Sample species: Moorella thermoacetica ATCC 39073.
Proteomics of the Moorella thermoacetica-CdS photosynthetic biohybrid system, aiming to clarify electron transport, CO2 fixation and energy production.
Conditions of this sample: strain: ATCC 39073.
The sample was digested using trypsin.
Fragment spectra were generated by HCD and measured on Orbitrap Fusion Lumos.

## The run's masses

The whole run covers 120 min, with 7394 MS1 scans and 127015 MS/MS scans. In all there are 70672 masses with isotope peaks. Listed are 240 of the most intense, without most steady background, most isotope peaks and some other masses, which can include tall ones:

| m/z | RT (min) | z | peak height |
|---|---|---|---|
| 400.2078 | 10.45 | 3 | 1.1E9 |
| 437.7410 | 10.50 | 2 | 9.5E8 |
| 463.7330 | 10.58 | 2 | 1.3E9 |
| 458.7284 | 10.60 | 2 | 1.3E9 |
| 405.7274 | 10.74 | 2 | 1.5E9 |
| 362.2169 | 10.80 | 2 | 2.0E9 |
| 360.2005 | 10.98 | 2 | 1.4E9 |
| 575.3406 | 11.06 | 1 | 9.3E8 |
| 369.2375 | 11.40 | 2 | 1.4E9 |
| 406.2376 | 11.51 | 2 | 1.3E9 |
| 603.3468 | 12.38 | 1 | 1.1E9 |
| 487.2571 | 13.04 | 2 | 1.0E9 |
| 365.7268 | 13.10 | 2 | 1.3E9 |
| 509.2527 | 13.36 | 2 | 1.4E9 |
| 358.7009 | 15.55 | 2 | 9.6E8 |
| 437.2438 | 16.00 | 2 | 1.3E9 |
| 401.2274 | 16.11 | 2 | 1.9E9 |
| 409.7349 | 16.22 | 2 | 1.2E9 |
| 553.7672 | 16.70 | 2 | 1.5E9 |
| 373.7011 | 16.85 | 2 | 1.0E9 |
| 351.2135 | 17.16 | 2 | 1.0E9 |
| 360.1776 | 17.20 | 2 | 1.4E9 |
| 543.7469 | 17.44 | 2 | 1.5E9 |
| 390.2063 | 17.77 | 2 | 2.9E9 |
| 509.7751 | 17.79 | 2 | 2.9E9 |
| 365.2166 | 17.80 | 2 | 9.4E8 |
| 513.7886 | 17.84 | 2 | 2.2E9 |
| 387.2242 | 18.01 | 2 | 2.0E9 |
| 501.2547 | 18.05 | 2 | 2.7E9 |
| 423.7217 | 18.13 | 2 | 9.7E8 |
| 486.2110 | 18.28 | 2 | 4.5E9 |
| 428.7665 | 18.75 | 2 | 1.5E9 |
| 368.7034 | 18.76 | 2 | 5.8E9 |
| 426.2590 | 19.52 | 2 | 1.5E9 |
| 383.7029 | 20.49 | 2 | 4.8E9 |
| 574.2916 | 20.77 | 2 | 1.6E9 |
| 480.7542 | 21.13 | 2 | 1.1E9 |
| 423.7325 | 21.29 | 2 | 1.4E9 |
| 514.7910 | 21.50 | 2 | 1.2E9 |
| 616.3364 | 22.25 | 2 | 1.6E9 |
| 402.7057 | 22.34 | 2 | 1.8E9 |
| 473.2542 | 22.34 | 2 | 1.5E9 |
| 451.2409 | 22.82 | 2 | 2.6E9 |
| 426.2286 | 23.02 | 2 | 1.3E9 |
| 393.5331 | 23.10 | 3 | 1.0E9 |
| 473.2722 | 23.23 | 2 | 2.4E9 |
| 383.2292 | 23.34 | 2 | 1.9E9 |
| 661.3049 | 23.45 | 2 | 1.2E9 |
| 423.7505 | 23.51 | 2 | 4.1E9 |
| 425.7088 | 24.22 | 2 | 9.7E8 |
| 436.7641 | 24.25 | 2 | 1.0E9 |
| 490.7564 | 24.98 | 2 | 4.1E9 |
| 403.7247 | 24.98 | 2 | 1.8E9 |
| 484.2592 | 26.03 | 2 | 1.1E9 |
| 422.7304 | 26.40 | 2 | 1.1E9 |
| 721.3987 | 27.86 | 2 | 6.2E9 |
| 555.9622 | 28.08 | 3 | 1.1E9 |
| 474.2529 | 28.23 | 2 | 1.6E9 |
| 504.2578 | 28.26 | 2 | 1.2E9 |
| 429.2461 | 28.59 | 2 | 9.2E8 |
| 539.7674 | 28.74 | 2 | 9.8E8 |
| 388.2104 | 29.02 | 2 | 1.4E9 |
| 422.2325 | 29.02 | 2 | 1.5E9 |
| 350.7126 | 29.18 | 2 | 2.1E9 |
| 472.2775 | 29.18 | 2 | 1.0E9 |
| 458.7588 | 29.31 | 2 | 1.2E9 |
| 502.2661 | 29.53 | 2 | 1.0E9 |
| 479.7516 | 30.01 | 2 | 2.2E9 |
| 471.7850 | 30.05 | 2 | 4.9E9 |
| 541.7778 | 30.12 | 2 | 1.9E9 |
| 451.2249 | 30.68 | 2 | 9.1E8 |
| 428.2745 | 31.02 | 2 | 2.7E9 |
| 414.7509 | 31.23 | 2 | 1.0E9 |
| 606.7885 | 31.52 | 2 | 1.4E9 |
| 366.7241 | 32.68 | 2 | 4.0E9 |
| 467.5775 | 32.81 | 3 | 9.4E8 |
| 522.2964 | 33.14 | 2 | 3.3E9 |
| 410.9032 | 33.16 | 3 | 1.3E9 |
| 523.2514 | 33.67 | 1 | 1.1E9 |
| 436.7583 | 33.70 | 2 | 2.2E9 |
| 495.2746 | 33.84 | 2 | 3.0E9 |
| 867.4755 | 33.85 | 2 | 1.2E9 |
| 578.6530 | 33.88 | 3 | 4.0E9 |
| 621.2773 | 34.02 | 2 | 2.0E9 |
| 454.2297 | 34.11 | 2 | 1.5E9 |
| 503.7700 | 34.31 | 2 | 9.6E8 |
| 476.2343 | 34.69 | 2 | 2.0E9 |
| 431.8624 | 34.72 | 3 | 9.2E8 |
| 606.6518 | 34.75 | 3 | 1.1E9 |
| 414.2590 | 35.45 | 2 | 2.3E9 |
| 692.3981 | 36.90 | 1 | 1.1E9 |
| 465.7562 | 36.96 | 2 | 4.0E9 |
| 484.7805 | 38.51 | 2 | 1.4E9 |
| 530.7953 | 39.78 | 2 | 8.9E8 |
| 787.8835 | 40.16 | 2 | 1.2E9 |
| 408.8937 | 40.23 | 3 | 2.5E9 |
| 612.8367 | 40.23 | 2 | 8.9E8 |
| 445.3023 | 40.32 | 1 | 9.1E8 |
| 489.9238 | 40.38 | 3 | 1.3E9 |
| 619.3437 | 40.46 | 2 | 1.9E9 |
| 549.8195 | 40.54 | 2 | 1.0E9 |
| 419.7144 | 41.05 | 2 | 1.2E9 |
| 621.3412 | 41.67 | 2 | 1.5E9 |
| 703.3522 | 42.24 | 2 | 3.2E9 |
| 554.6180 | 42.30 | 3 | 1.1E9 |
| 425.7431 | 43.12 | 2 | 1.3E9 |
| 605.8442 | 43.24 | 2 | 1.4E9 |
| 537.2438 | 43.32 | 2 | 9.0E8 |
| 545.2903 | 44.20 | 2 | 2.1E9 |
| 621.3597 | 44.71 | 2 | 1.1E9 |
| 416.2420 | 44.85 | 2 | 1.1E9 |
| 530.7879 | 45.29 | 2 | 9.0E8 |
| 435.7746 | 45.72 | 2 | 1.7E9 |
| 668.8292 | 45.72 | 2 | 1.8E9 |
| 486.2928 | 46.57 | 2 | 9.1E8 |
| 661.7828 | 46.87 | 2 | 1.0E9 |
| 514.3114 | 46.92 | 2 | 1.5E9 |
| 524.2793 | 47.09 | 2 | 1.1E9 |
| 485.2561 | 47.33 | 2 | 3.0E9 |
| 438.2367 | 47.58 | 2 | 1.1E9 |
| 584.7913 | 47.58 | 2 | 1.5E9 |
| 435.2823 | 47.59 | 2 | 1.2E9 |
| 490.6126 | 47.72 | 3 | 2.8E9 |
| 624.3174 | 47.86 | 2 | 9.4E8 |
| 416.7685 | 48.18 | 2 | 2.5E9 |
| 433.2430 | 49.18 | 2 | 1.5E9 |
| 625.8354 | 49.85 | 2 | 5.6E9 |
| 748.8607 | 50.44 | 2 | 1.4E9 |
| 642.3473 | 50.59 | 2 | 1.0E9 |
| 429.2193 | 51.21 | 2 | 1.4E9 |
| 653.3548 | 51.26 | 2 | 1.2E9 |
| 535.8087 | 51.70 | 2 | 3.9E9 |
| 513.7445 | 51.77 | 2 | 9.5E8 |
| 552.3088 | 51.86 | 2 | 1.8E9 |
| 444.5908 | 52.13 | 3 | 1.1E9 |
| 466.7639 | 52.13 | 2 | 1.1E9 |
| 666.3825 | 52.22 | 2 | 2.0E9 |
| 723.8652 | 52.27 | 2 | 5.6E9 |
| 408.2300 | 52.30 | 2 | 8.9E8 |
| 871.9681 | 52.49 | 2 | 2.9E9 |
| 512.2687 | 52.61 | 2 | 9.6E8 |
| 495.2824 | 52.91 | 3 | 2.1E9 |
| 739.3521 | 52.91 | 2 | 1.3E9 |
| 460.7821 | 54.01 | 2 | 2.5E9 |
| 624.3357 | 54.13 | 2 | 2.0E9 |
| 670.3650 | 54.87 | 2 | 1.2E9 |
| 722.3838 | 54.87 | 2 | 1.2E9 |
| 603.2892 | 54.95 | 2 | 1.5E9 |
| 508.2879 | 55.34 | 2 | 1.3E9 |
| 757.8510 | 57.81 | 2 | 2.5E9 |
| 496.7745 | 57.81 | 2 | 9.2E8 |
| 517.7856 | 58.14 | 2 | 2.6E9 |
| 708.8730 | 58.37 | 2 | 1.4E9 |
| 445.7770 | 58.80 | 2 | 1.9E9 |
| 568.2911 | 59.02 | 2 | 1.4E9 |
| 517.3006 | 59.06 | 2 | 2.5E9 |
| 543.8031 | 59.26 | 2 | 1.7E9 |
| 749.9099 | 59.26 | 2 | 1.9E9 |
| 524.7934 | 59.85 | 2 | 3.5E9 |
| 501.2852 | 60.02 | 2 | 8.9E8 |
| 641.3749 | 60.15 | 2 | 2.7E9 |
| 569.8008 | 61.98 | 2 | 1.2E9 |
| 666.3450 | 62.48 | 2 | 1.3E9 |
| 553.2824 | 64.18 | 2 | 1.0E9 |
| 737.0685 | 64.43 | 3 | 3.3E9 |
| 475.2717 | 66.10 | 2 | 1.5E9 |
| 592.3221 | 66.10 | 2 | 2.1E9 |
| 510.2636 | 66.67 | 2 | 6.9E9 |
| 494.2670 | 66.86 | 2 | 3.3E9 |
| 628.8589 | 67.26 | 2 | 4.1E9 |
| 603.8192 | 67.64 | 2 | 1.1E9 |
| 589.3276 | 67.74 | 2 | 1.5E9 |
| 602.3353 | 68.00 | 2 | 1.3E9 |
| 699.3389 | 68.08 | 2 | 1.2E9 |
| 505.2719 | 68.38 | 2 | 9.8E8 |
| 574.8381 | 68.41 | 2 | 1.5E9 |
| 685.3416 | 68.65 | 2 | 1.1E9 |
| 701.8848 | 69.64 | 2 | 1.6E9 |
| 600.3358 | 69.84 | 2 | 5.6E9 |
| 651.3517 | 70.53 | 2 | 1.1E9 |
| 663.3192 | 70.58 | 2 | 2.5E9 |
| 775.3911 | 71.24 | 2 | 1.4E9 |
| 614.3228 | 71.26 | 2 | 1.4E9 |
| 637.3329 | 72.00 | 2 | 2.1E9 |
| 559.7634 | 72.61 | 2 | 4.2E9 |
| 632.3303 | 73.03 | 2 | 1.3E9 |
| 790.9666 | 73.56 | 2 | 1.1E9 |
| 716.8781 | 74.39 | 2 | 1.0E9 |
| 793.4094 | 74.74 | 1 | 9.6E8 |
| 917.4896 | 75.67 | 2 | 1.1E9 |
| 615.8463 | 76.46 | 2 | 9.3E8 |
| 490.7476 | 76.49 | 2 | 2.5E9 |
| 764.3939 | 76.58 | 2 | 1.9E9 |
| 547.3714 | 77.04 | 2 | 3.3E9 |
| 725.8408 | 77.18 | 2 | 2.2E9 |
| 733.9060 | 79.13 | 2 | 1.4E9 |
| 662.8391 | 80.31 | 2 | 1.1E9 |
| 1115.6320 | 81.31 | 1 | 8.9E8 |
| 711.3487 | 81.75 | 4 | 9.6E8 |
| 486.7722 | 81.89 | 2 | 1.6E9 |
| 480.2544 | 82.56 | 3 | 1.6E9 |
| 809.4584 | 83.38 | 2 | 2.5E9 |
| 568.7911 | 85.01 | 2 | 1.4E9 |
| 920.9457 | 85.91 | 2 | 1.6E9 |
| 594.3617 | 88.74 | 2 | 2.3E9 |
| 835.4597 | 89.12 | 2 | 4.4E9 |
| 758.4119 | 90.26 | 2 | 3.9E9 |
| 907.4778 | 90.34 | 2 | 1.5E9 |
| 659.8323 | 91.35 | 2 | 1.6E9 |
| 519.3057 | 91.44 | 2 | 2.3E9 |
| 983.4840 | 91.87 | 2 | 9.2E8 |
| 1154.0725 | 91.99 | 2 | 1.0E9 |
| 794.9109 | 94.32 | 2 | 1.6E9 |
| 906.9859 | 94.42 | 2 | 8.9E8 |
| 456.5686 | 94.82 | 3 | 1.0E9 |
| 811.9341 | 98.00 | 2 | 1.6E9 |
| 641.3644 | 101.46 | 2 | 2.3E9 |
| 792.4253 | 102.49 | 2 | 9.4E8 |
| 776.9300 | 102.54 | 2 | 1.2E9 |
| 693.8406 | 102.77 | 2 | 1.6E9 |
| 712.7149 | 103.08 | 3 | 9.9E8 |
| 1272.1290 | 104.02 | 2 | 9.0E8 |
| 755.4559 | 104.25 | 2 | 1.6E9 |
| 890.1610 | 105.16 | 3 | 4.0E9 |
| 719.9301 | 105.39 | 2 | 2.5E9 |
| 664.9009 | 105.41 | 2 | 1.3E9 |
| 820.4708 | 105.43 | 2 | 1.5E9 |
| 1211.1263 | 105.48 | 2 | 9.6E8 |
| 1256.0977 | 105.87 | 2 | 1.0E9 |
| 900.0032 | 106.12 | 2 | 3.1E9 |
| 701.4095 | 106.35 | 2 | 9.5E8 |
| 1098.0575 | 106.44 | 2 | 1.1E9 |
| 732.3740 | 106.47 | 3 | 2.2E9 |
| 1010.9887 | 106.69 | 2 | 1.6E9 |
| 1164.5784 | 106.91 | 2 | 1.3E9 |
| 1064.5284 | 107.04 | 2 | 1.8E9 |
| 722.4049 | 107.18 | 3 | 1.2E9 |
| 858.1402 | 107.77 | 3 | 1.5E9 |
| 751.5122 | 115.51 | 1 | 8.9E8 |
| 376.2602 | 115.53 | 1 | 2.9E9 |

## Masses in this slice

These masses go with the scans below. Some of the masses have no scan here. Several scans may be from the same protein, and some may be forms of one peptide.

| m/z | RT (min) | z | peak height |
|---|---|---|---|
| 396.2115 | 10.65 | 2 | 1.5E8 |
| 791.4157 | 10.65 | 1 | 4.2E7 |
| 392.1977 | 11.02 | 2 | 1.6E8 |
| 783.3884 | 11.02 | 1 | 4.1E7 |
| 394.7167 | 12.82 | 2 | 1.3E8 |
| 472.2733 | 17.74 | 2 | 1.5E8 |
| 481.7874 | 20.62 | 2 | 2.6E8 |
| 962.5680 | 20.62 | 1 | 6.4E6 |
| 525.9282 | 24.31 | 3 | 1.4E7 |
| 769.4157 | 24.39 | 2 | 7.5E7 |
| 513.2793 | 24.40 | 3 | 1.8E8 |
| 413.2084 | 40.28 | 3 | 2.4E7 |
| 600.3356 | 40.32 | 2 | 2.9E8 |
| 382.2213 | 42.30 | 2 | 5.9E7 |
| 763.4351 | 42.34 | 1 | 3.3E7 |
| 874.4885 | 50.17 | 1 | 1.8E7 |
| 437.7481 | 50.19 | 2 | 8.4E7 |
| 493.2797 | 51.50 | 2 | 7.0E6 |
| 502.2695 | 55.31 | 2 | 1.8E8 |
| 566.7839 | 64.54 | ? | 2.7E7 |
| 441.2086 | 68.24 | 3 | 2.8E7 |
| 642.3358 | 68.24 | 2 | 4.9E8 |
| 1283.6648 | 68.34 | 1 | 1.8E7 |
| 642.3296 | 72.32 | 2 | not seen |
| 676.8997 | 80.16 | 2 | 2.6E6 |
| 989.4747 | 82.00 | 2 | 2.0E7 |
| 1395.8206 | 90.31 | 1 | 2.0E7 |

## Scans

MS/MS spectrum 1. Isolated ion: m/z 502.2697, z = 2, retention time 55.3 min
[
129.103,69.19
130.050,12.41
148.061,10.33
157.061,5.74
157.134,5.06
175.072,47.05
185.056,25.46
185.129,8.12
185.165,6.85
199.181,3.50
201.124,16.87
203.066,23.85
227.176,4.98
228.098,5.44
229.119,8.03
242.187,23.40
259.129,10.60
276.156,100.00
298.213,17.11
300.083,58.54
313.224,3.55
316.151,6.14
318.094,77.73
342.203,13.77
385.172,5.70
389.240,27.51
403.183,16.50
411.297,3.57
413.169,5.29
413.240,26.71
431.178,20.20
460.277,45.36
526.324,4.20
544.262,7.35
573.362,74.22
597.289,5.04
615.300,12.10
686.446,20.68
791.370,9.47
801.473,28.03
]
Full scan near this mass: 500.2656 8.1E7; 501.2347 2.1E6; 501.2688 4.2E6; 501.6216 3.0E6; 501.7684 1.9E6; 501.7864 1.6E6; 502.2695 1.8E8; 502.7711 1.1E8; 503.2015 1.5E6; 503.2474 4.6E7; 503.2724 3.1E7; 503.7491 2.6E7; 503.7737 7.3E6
Likeliest peptide: DSDILAIKE
Estimated confidence: 0.99
Peak identities:
130.050: y1-H2O
148.061: y1
157.134: int. LA-CO
175.072: a2
185.056: b2-H2O
185.129: int. LA
199.181: int. IL-CO
201.124: int. DI-CO
203.066: b2
227.176: int. IL
229.119: int. DI
242.187: int. IK
259.129: y2-NH3
276.156: y2
298.213: int. ILA
300.083: b3-H2O
313.224: int. AIK
316.151: int. SDI
318.094: b3
342.203: int. DIL
389.240: y3
403.183: a4
411.297: int. ILAI
413.169: b4-H2O
413.240: int. DILA
431.178: b4
460.277: y4
544.262: b5
573.362: y5
597.289: b6-H2O
615.300: b6
686.446: y6
801.473: y7

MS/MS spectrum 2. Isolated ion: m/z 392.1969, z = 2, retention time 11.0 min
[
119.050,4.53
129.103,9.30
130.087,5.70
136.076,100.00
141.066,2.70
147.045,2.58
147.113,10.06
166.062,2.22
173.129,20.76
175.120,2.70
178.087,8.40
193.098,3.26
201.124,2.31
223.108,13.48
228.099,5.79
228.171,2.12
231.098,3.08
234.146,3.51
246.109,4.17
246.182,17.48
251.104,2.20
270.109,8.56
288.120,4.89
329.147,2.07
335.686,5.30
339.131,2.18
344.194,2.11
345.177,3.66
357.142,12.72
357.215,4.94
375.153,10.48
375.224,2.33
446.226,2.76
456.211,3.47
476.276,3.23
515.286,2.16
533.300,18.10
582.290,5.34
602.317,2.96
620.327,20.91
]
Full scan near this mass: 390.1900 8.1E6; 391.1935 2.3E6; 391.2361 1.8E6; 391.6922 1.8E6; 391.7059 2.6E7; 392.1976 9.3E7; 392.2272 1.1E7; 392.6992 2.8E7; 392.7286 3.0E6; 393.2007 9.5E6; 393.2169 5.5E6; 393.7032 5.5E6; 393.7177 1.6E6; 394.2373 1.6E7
Likeliest peptide: YSGTEVK
Estimated confidence: 0.99
Peak identities:
129.103: y1-H2O
130.087: y1-NH3
136.076: immonium Y
147.113: y1
223.108: a2
228.099: int. SGT-H2O
228.171: y2-H2O
231.098: int. TE
246.109: int. SGT
246.182: y2
251.104: b2
270.109: int. GTE-H2O
288.120: int. GTE
357.215: y3-H2O
375.153: int. SGTE
375.224: y3
476.276: y4
515.286: y5-H2O
533.300: y5
602.317: y6-H2O
620.327: y6

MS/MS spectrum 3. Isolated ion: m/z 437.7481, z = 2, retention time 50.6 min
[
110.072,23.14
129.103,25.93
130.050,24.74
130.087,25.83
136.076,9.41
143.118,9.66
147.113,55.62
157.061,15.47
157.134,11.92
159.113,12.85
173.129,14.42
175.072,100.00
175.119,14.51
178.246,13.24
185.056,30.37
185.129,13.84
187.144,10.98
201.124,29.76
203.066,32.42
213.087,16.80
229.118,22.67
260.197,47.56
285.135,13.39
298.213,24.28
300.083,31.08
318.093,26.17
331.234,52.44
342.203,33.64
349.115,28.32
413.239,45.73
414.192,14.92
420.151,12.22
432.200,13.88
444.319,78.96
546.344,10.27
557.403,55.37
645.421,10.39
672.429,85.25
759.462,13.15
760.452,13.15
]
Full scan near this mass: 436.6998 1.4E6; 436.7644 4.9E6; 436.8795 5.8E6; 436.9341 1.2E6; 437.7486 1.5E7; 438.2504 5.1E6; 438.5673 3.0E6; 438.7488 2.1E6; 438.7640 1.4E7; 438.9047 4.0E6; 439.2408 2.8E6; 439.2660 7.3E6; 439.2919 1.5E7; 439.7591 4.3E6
Compared with scan 1, the neutral mass is about 129.04 Da lighter. Recurring here: scan 1's b2 and b3. Shifted by that mass: scan 1's y2 to 147.113 (y1 here), y3 to 260.197 (y2 here), y4 to 331.234 (y3 here), y5 to 444.319 (y4 here), y6 to 557.403 (y5 here).
Likeliest peptide: DSDILAIK
Estimated confidence: 0.99
Peak identities:
129.103: y1-H2O
130.087: y1-NH3
147.113: y1
157.134: int. LA-CO
175.072: a2
185.056: b2-H2O
185.129: int. LA
201.124: int. DI-CO
203.066: b2
229.118: int. DI
260.197: y2
298.213: int. ILA
300.083: b3-H2O
318.093: b3
331.234: y3
342.203: int. DIL
413.239: int. DILA
444.319: y4
557.403: y5
672.429: y6
759.462: y7

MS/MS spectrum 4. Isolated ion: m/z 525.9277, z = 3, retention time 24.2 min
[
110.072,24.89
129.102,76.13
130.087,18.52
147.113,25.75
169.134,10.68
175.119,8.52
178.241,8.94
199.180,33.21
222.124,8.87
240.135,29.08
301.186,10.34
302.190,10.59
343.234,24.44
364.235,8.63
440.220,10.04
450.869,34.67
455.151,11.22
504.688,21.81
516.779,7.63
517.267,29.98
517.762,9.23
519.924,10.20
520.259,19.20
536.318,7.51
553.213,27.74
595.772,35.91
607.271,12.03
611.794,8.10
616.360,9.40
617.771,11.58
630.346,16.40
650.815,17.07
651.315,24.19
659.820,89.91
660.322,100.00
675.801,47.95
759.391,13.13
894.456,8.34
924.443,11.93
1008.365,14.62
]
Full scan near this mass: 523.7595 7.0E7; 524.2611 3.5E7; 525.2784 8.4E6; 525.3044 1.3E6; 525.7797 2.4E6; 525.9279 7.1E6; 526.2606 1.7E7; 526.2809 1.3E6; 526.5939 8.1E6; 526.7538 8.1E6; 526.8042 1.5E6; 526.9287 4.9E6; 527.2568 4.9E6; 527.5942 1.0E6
Likeliest peptide: EKPQEGEVIAVGPGK plus a calcium ion in place of two protons (+37.947 Da), site not determined
Estimated confidence: 0.40
Peak identities:
129.102: y1-H2O
130.087: y1-NH3
147.113: y1
240.135: b2-H2O
301.186: y3
519.924: parent-H2O^3
520.259: parent-NH3^3
650.815: y13-H2O^2
651.315: b6-H2O
659.820: y13^2
660.322: y13^2 iso1

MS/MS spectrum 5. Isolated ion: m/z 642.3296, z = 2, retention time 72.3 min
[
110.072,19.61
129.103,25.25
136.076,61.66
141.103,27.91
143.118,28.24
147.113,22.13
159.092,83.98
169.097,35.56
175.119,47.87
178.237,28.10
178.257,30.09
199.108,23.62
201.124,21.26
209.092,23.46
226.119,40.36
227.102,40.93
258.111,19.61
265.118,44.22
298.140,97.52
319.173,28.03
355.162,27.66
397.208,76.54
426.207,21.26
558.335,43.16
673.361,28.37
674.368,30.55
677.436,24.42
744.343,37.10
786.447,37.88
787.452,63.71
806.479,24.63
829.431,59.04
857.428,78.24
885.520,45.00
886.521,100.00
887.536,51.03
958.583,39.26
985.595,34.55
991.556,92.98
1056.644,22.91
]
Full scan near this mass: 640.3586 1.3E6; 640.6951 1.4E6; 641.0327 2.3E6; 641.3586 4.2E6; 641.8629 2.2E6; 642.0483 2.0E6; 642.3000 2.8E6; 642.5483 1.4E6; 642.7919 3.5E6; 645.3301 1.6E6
Likeliest peptide: YEGQEYLIIR
Estimated confidence: 0.70
Peak identities:
136.076: immonium Y
175.119: y1
265.118: a2
677.436: y5
806.479: y6
991.556: y8

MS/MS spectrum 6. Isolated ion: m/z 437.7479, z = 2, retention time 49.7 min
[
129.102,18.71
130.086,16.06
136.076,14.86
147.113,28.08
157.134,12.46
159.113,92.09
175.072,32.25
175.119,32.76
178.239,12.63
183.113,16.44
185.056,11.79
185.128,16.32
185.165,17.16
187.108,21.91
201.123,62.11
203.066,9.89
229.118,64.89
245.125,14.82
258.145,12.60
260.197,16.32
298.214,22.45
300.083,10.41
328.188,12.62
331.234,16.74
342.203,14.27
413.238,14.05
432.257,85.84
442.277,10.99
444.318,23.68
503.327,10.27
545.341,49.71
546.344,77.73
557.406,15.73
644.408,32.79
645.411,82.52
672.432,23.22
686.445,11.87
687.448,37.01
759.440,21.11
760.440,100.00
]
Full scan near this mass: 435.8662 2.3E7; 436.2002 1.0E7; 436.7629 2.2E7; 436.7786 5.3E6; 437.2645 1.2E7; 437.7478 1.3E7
Same precursor as scan 3. Shared peaks include that scan's b2, y1, y2, y3, y4, y5 and y6.
Likeliest peptide: DSDILAIK
Estimated confidence: 0.99
Peak identities:
129.102: y1-H2O
130.086: y1-NH3
147.113: y1
175.072: a2
185.056: b2-H2O
203.066: b2
260.197: y2
300.083: b3-H2O
331.234: y3
444.318: y4
557.406: y5
672.432: y6
Looks chimeric with: IDVIGISR, 2+, precursor 436.76. Ions: y1 175.119, b2 229.118, b3 328.188, y4 432.257, y5 545.341, y6 644.408, y7 759.440

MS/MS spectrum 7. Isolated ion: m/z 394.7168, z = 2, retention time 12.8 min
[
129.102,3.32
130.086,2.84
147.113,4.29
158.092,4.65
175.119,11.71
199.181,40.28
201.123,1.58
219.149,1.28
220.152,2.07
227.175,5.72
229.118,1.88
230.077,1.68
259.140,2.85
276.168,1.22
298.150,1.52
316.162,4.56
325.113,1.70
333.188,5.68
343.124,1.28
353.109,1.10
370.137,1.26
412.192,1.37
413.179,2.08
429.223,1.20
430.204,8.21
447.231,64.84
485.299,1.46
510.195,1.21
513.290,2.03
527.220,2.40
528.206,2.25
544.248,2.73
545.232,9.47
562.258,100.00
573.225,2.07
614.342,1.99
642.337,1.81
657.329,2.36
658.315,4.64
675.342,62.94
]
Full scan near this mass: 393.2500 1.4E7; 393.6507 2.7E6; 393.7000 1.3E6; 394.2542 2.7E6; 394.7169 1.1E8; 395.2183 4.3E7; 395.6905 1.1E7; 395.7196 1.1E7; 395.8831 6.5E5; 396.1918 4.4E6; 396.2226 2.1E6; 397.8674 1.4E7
Likeliest peptide: ILDNGTR
Estimated confidence: 0.99
Peak identities:
158.092: y1-NH3
175.119: y1
199.181: a2
201.123: int. LD-CO
227.175: b2
229.118: int. LD
230.077: int. DN
259.140: y2-NH3
276.168: y2
316.162: y3-NH3
333.188: y3
429.223: y4-H2O
430.204: y4-NH3
447.231: y4
544.248: y5-H2O
545.232: y5-NH3
562.258: y5
657.329: y6-H2O
658.315: y6-NH3
675.342: y6

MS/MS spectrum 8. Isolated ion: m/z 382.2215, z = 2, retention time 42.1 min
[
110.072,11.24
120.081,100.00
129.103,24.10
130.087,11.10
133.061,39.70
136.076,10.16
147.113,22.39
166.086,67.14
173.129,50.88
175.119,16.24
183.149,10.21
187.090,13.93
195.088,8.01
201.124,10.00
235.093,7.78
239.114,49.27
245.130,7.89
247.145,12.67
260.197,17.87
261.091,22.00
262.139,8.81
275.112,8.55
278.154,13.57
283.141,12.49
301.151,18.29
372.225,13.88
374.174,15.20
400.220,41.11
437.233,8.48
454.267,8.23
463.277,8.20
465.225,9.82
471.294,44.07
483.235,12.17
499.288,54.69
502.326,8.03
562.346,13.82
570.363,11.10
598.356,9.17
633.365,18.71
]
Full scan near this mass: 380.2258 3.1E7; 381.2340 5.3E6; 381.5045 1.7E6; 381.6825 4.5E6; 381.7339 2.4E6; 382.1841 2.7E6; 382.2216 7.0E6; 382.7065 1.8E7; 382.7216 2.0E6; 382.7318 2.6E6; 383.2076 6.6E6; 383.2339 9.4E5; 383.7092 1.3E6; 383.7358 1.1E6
Likeliest peptide: KGDVVVF
Estimated confidence: 0.90
Peak identities:
120.081: immonium F
166.086: y1
247.145: y2-H2O
283.141: b3-H2O
301.151: b3
372.225: a4
400.220: b4
471.294: a5
499.288: b5
570.363: a6
598.356: b6

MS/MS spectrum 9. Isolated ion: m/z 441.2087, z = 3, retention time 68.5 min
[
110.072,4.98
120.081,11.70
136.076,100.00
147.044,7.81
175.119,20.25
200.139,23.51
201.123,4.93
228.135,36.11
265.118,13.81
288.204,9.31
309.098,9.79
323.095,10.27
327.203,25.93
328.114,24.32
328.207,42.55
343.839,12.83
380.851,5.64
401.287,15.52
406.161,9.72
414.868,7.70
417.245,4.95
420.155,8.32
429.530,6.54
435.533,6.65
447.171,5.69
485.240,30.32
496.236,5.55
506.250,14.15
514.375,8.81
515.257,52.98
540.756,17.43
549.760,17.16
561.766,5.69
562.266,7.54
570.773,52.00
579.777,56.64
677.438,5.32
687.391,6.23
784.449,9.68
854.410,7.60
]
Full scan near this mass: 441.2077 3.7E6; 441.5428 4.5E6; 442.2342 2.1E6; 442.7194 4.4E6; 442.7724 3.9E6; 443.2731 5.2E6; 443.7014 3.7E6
Likeliest peptide: YEGQEYLIIR, carrying a calcium ion in place of two protons (+37.947 Da) at an undetermined site
Estimated confidence: 0.90
Peak identities:
136.076: immonium Y
175.119: y1
265.118: a2
288.204: y2
343.839: y8^3
401.287: y3
435.533: parent-NH3^3
506.250: y8-H2O^2
514.375: y4
515.257: y8^2
570.773: y9-H2O^2
579.777: y9^2
677.438: y5

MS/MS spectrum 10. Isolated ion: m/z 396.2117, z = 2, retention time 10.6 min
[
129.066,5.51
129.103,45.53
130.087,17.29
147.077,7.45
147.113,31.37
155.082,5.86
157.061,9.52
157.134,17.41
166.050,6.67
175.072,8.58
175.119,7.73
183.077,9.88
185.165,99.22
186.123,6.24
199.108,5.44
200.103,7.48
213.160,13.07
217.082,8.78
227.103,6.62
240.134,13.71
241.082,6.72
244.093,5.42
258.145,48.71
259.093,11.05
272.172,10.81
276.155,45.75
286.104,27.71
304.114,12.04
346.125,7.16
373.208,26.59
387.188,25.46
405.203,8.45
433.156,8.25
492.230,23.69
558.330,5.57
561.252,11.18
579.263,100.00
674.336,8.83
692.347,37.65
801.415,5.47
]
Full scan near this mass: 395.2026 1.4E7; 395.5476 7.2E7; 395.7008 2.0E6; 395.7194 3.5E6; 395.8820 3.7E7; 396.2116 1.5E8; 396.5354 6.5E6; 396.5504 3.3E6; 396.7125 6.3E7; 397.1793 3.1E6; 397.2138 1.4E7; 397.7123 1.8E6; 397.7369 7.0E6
Likeliest peptide: VLSSEEK
Estimated confidence: 0.98
Peak identities:
129.103: y1-H2O
130.087: y1-NH3
147.077: int. SS-CO
147.113: y1
157.061: int. SS-H2O
175.072: int. SS
185.165: a2
213.160: b2
217.082: int. SE
241.082: int. EE-H2O
258.145: y2-H2O
259.093: int. EE
276.155: y2
286.104: int. SSE-H2O
304.114: int. SSE
346.125: int. SEE
387.188: y3-H2O
433.156: int. SSEE
492.230: y4
561.252: y5-H2O
579.263: y5
674.336: y6-H2O
692.347: y6

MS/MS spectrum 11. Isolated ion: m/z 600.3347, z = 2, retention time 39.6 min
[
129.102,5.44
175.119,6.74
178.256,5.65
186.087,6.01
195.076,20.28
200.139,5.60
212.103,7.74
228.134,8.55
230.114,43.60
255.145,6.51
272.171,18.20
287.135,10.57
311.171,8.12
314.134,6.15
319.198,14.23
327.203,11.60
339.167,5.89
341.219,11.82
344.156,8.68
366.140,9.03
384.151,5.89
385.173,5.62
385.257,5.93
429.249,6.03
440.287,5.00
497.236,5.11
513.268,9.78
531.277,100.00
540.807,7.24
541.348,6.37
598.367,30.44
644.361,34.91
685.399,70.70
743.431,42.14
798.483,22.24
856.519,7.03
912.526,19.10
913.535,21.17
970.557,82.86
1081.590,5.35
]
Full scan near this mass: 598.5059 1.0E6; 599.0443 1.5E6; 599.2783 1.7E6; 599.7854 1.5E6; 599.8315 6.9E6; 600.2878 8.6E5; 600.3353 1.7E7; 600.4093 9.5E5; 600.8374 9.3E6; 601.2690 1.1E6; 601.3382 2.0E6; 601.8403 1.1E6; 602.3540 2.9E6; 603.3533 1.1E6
Likeliest peptide: TQGGIVLPDTAK
Estimated confidence: 0.99
Peak identities:
129.102: y1-H2O
200.139: y2-H2O
212.103: b2-H2O
228.134: int. GGI
230.114: b2
287.135: b3
314.134: int. PDT
319.198: y3
327.203: int. GGIV
344.156: b4
385.173: int. PDTA
513.268: y5-H2O
531.277: y5
540.807: y11-H2O^2
644.361: y6
743.431: y7
856.519: y8
913.535: y9
970.557: y10
1081.590: y11-NH3
Looks chimeric with: GAGTNLSGGVIPR, 2+, precursor 599.83. Ions: y1 175.119, b3 186.087, y2 272.171, y3 385.257, y5 541.348, y6 598.367, y7 685.399, y8 798.483, y9 912.526

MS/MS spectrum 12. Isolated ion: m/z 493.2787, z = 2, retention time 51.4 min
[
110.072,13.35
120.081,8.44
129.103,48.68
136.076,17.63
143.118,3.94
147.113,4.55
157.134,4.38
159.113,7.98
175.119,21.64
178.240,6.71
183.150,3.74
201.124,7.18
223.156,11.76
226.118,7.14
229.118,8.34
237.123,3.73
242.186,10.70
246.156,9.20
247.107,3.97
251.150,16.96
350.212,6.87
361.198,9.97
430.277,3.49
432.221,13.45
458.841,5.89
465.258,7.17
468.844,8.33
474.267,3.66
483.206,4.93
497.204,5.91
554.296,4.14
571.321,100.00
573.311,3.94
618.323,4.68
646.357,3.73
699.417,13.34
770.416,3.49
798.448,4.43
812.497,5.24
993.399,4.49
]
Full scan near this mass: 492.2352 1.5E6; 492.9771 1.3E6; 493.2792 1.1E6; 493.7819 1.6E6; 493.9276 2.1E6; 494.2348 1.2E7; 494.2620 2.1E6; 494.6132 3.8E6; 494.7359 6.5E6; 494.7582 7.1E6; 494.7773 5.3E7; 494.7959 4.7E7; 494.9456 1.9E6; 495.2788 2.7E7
Likeliest peptide: [Acetyl]-MLKPLADR
Estimated confidence: 0.95
Peak identities:
175.119: y1
350.212: y6^2
474.267: y4
554.296: y5-NH3
571.321: y5
699.417: y6
812.497: y7

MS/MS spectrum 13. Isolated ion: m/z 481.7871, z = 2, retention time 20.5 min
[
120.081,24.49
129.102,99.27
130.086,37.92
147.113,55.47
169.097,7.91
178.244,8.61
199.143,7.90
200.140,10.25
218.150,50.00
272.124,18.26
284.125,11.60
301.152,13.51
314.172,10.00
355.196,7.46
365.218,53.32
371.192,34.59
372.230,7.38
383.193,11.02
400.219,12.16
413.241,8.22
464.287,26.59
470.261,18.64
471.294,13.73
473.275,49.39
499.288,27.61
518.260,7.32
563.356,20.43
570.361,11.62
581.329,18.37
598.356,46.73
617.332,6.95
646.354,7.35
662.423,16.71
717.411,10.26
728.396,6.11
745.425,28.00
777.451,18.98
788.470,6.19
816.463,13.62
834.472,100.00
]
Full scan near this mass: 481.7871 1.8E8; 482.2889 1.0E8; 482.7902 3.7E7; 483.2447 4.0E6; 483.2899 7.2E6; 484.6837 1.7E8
Against scan 8, the neutral mass is about 199.13 Da heavier. Recurring here: scan 8's b3, b4, b5 and b6. Moved by the same mass: scan 8's y1 to 365.218 (y3 here).
Likeliest peptide: KGDVVVFAK
Estimated confidence: 0.99
Peak identities:
120.081: immonium F
129.102: y1-H2O
130.086: y1-NH3
147.113: y1
169.097: b2-NH3
199.143: int. VV
200.140: y2-H2O
218.150: y2
272.124: int. GDV
284.125: b3-NH3
301.152: b3
314.172: int. DVV
365.218: y3
371.192: int. GDVV
383.193: b4-NH3
400.219: b4
413.241: int. DVVV
464.287: y4
471.294: a5
473.275: parent-NH3^2
499.288: b5
563.356: y5
570.361: a6
581.329: b6-NH3
598.356: b6
662.423: y6
728.396: b7-NH3
745.425: b7
777.451: y7
788.470: a8
816.463: b8
834.472: y8

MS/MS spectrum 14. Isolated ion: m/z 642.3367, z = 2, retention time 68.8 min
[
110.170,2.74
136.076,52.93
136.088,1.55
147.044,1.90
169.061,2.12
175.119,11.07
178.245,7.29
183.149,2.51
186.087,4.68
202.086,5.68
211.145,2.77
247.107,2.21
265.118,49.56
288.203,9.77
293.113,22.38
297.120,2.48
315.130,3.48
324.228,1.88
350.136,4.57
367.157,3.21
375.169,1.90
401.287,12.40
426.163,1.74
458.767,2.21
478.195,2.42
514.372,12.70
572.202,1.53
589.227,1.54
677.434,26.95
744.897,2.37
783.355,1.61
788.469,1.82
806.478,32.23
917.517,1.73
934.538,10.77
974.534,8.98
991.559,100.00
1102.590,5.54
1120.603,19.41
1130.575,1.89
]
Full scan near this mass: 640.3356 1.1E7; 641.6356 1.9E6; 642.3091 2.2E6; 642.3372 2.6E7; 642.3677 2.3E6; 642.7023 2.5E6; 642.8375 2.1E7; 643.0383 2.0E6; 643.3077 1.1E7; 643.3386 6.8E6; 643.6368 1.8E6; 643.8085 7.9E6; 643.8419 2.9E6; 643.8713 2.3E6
Relative to scan 9, this peptide measures about 37.95 Da lighter. Shared peaks include that scan's y1, y2, y3, y4 and y5.
Likeliest peptide: YEGQEYLIIR
Estimated confidence: 0.99
Peak identities:
136.076: immonium Y
175.119: y1
186.087: int. GQ
265.118: a2
288.203: y2
293.113: b2
297.120: int. EGQ-H2O
315.130: int. EGQ
350.136: b3
401.287: y3
458.767: y7-H2O^2
478.195: b4
514.372: y4
589.227: b5-H2O
677.434: y5
788.469: y6-H2O
806.478: y6
917.517: y7-NH3
934.538: y7
974.534: y8-NH3
991.559: y8
1102.590: y9-H2O
1120.603: y9

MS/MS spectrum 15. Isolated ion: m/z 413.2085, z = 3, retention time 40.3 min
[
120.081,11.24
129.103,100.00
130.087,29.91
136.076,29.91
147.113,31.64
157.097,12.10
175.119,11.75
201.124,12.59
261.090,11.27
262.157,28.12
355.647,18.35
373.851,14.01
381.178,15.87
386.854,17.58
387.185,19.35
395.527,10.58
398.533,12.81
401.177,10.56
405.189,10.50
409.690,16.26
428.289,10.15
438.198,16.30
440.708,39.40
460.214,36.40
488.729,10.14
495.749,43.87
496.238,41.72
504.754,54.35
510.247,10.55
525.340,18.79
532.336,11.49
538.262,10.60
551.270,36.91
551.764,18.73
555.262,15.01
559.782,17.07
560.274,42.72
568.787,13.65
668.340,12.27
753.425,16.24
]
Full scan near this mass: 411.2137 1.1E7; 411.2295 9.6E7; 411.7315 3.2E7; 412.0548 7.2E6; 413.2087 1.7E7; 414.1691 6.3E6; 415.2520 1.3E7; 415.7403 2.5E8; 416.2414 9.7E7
Likeliest peptide: TQGGIVLPDTAK, carrying a calcium ion in place of two protons (+37.947 Da) at an undetermined site
Estimated confidence: 0.25
Peak identities:
129.103: y1-H2O
130.087: y1-NH3
147.113: y1
201.124: y2-NH3
495.749: y10-H2O^2
496.238: y10-NH3^2
504.754: y10^2
559.782: y11-H2O^2
560.274: y11-NH3^2
568.787: y11^2

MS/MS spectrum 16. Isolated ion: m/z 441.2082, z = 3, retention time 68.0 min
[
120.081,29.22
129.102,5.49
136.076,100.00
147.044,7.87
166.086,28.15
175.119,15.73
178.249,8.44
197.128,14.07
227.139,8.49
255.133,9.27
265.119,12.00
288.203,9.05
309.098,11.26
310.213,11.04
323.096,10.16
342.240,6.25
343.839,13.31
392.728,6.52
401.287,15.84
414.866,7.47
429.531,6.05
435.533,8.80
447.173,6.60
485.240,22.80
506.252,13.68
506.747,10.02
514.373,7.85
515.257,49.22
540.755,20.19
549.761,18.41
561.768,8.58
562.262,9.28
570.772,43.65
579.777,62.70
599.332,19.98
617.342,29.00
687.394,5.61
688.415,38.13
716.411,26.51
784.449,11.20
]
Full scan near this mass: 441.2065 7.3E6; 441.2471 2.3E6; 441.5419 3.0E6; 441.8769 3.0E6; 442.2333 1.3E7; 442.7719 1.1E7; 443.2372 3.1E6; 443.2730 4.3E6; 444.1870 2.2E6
Same precursor as scan 9. Recurring here: that scan's y1, y2, y3, y4, y8^2, y8^3 and y9^2.
Likeliest peptide: YEGQEYLIIR + a calcium ion in place of two protons (+37.947 Da) (site open)
Estimated confidence: 0.90
Peak identities:
136.076: immonium Y
175.119: y1
265.119: a2
288.203: y2
343.839: y8^3
401.287: y3
435.533: parent-NH3^3
506.252: y8-H2O^2
506.747: y8-NH3^2
514.373: y4
515.257: y8^2
570.772: y9-H2O^2
579.777: y9^2

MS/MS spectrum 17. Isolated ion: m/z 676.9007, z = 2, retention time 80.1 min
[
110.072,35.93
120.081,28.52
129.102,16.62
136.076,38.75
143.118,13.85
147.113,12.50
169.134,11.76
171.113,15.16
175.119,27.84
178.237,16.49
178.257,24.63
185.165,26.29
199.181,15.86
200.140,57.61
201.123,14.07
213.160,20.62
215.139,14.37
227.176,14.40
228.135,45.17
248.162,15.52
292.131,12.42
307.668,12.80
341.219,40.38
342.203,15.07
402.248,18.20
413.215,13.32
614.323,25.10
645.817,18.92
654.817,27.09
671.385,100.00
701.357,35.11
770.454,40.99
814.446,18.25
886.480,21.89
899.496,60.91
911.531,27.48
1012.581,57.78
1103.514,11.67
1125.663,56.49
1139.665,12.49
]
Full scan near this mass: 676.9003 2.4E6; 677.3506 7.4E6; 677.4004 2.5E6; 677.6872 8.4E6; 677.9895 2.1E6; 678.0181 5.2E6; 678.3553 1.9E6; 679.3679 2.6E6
Likeliest peptide: AVLAERTGTIPPK
Estimated confidence: 0.25
Next best: AVIAERTGTIPPK (0.25)
Mass alone cannot separate the I and L versions.
Peak identities under the best match:
129.102: y1-H2O
143.118: a2
147.113: y1
171.113: b2
341.219: y3
899.496: b9
1012.581: b10
Looks chimeric with: FPQSHLTYELLSPDLNR, 3+, precursor 677.35. Ions: y1 175.119, y3 402.248, y5 614.323, y6 701.357, y7 814.446, b9 1103.514

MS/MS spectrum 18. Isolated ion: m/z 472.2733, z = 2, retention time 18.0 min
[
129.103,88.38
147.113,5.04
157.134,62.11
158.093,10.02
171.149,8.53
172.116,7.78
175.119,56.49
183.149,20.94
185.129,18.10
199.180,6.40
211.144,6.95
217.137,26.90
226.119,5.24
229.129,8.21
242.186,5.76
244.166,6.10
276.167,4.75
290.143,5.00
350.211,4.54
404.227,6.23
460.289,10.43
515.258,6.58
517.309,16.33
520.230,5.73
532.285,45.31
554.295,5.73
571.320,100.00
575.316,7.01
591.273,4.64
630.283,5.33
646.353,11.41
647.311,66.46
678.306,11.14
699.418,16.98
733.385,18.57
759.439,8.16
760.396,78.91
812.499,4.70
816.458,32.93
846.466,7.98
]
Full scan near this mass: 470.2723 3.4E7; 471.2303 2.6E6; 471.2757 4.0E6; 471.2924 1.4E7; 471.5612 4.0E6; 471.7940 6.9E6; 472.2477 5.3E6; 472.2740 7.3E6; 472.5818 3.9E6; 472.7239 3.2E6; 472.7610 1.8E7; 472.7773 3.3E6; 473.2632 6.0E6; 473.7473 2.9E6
Against scan 12, the neutral mass is about 42.01 Da lighter. Recurring here: that scan's y1, y5, y6, y6^2 and y7.
Likeliest peptide: MLKPLADR
Estimated confidence: 0.90
Peak identities:
158.093: y1-NH3
175.119: y1
217.137: a2
290.143: y2
350.211: y6^2
554.295: y5-NH3
571.320: y5
699.418: y6
812.499: y7
Looks chimeric with: KGLADTALR, 2+, precursor 472.78. Ions: y4 460.289, y5 575.316, y6 646.353, y7 759.439, y8 816.458

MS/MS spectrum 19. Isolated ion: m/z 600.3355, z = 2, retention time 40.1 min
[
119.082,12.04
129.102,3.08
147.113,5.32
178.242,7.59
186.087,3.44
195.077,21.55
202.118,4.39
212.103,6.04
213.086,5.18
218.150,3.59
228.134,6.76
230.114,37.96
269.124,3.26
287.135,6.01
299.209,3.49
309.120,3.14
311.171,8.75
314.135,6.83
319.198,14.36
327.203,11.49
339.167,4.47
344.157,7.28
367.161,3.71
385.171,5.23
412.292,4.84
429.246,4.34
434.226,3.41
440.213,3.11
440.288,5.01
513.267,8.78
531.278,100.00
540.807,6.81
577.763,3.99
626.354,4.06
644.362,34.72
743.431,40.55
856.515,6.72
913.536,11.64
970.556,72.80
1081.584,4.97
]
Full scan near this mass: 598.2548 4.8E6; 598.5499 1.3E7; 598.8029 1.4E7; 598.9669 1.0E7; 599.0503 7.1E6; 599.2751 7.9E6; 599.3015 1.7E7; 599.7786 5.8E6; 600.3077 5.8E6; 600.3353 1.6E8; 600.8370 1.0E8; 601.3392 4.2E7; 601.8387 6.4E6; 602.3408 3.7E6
Same precursor as scan 11 and at about the same time. The peaks in common include scan 11's b4, y3, y5, y6, y7, y8, y9 and y10.
Likeliest peptide: TQGGIVLPDTAK
Estimated confidence: 0.99
Peak identities:
129.102: y1-H2O
147.113: y1
186.087: int. QG
202.118: a2
212.103: b2-H2O
213.086: b2-NH3
218.150: y2
228.134: int. GGI
230.114: b2
269.124: b3-H2O
287.135: b3
314.135: int. PDT
319.198: y3
327.203: int. GGIV
344.157: b4
385.171: int. PDTA
434.226: y4
440.213: b5-NH3
513.267: y5-H2O
531.278: y5
540.807: y11-H2O^2
626.354: y6-H2O
644.362: y6
743.431: y7
856.515: y8
913.536: y9
970.556: y10
1081.584: y11-NH3

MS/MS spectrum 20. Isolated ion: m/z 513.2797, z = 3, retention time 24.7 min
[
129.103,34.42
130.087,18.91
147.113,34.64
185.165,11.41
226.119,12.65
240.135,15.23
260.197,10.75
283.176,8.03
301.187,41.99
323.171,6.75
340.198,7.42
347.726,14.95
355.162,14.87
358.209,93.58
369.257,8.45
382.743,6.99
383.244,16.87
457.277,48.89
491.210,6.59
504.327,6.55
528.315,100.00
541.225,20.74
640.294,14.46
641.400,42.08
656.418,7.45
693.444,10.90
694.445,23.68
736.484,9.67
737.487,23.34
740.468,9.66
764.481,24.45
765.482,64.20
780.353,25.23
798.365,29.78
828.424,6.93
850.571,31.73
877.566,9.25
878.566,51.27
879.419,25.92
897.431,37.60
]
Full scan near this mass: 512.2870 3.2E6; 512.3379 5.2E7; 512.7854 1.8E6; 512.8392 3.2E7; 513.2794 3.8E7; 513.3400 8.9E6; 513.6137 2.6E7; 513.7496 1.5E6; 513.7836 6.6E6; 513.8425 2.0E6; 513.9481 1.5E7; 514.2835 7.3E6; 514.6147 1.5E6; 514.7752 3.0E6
Likeliest peptide: EKPQEGEVIAVGPGK
Estimated confidence: 0.99
Peak identities:
129.103: y1-H2O
130.087: y1-NH3
147.113: y1
226.119: int. PQ
240.135: b2-H2O
283.176: y3-H2O
301.187: y3
340.198: y4-H2O
355.162: int. PQE
358.209: y4
457.277: y5
528.315: y6
541.225: int. PQEGE
640.294: int. PQEGEV
641.400: y7
740.468: y8
780.353: b7-H2O
798.365: b7
879.419: b8-H2O
897.431: b8

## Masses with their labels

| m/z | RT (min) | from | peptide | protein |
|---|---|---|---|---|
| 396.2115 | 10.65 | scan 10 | VLSSEEK | groES |
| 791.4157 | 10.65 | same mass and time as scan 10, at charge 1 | VLSSEEK | groES |
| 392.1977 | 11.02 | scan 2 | YSGTEVK | groES |
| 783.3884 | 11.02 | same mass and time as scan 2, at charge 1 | YSGTEVK | groES |
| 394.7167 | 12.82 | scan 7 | ILDNGTR | groES |
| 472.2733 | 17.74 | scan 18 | MLKPLADR | groES |
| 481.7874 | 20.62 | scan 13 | KGDVVVFAK | groES |
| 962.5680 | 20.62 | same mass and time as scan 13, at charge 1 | KGDVVVFAK | groES |
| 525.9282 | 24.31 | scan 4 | EKPQEGEVIAVGPGK with a calcium ion in place of two protons (+37.947 Da); the site is not settled (only a guess) | groES, if the peptide is right |
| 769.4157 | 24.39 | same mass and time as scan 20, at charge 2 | EKPQEGEVIAVGPGK | groES |
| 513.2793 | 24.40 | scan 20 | EKPQEGEVIAVGPGK | groES |
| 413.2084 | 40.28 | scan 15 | TQGGIVLPDTAK with a calcium ion in place of two protons (+37.947 Da) (unlocalised) (only a guess) | groES, if the peptide is right |
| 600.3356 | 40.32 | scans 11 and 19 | TQGGIVLPDTAK | groES |
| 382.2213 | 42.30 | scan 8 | KGDVVVF | groES |
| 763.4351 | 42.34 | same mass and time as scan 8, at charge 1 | KGDVVVF | groES |
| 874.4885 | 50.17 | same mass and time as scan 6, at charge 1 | DSDILAIK | groES |
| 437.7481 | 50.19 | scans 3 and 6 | DSDILAIK | groES |
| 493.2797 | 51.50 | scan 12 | [Acetyl]-MLKPLADR | groES |
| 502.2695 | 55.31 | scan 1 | DSDILAIKE | groES |
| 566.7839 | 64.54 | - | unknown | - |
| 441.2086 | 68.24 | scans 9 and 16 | YEGQEYLIIR with a calcium ion in place of two protons (+37.947 Da) (unlocalised) | groES |
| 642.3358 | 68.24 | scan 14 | YEGQEYLIIR | groES |
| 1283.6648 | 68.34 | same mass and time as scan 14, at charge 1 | YEGQEYLIIR | groES |
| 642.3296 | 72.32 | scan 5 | YEGQEYLIIR (uncertain) | groES, if the peptide is right |
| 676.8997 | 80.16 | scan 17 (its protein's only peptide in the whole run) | AVLAERTGTIPPK (only a guess) | HEPN domain protein (A0A1J5JFY8), if the peptide is right (rests on one peptide) |
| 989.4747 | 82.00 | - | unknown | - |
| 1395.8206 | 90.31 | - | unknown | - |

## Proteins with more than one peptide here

- Scans 1, 2, 3, 6, 7, 8, 9, 10, 11, 12, 13, 14, 16, 18, 19 and 20: 11 peptides of Co-chaperonin GroES (groES, Q2RL14). These scans cover residues 1-8, 13-53 and 60-94 of its 94 residues. Scans 4, 5 and 15 may belong here too.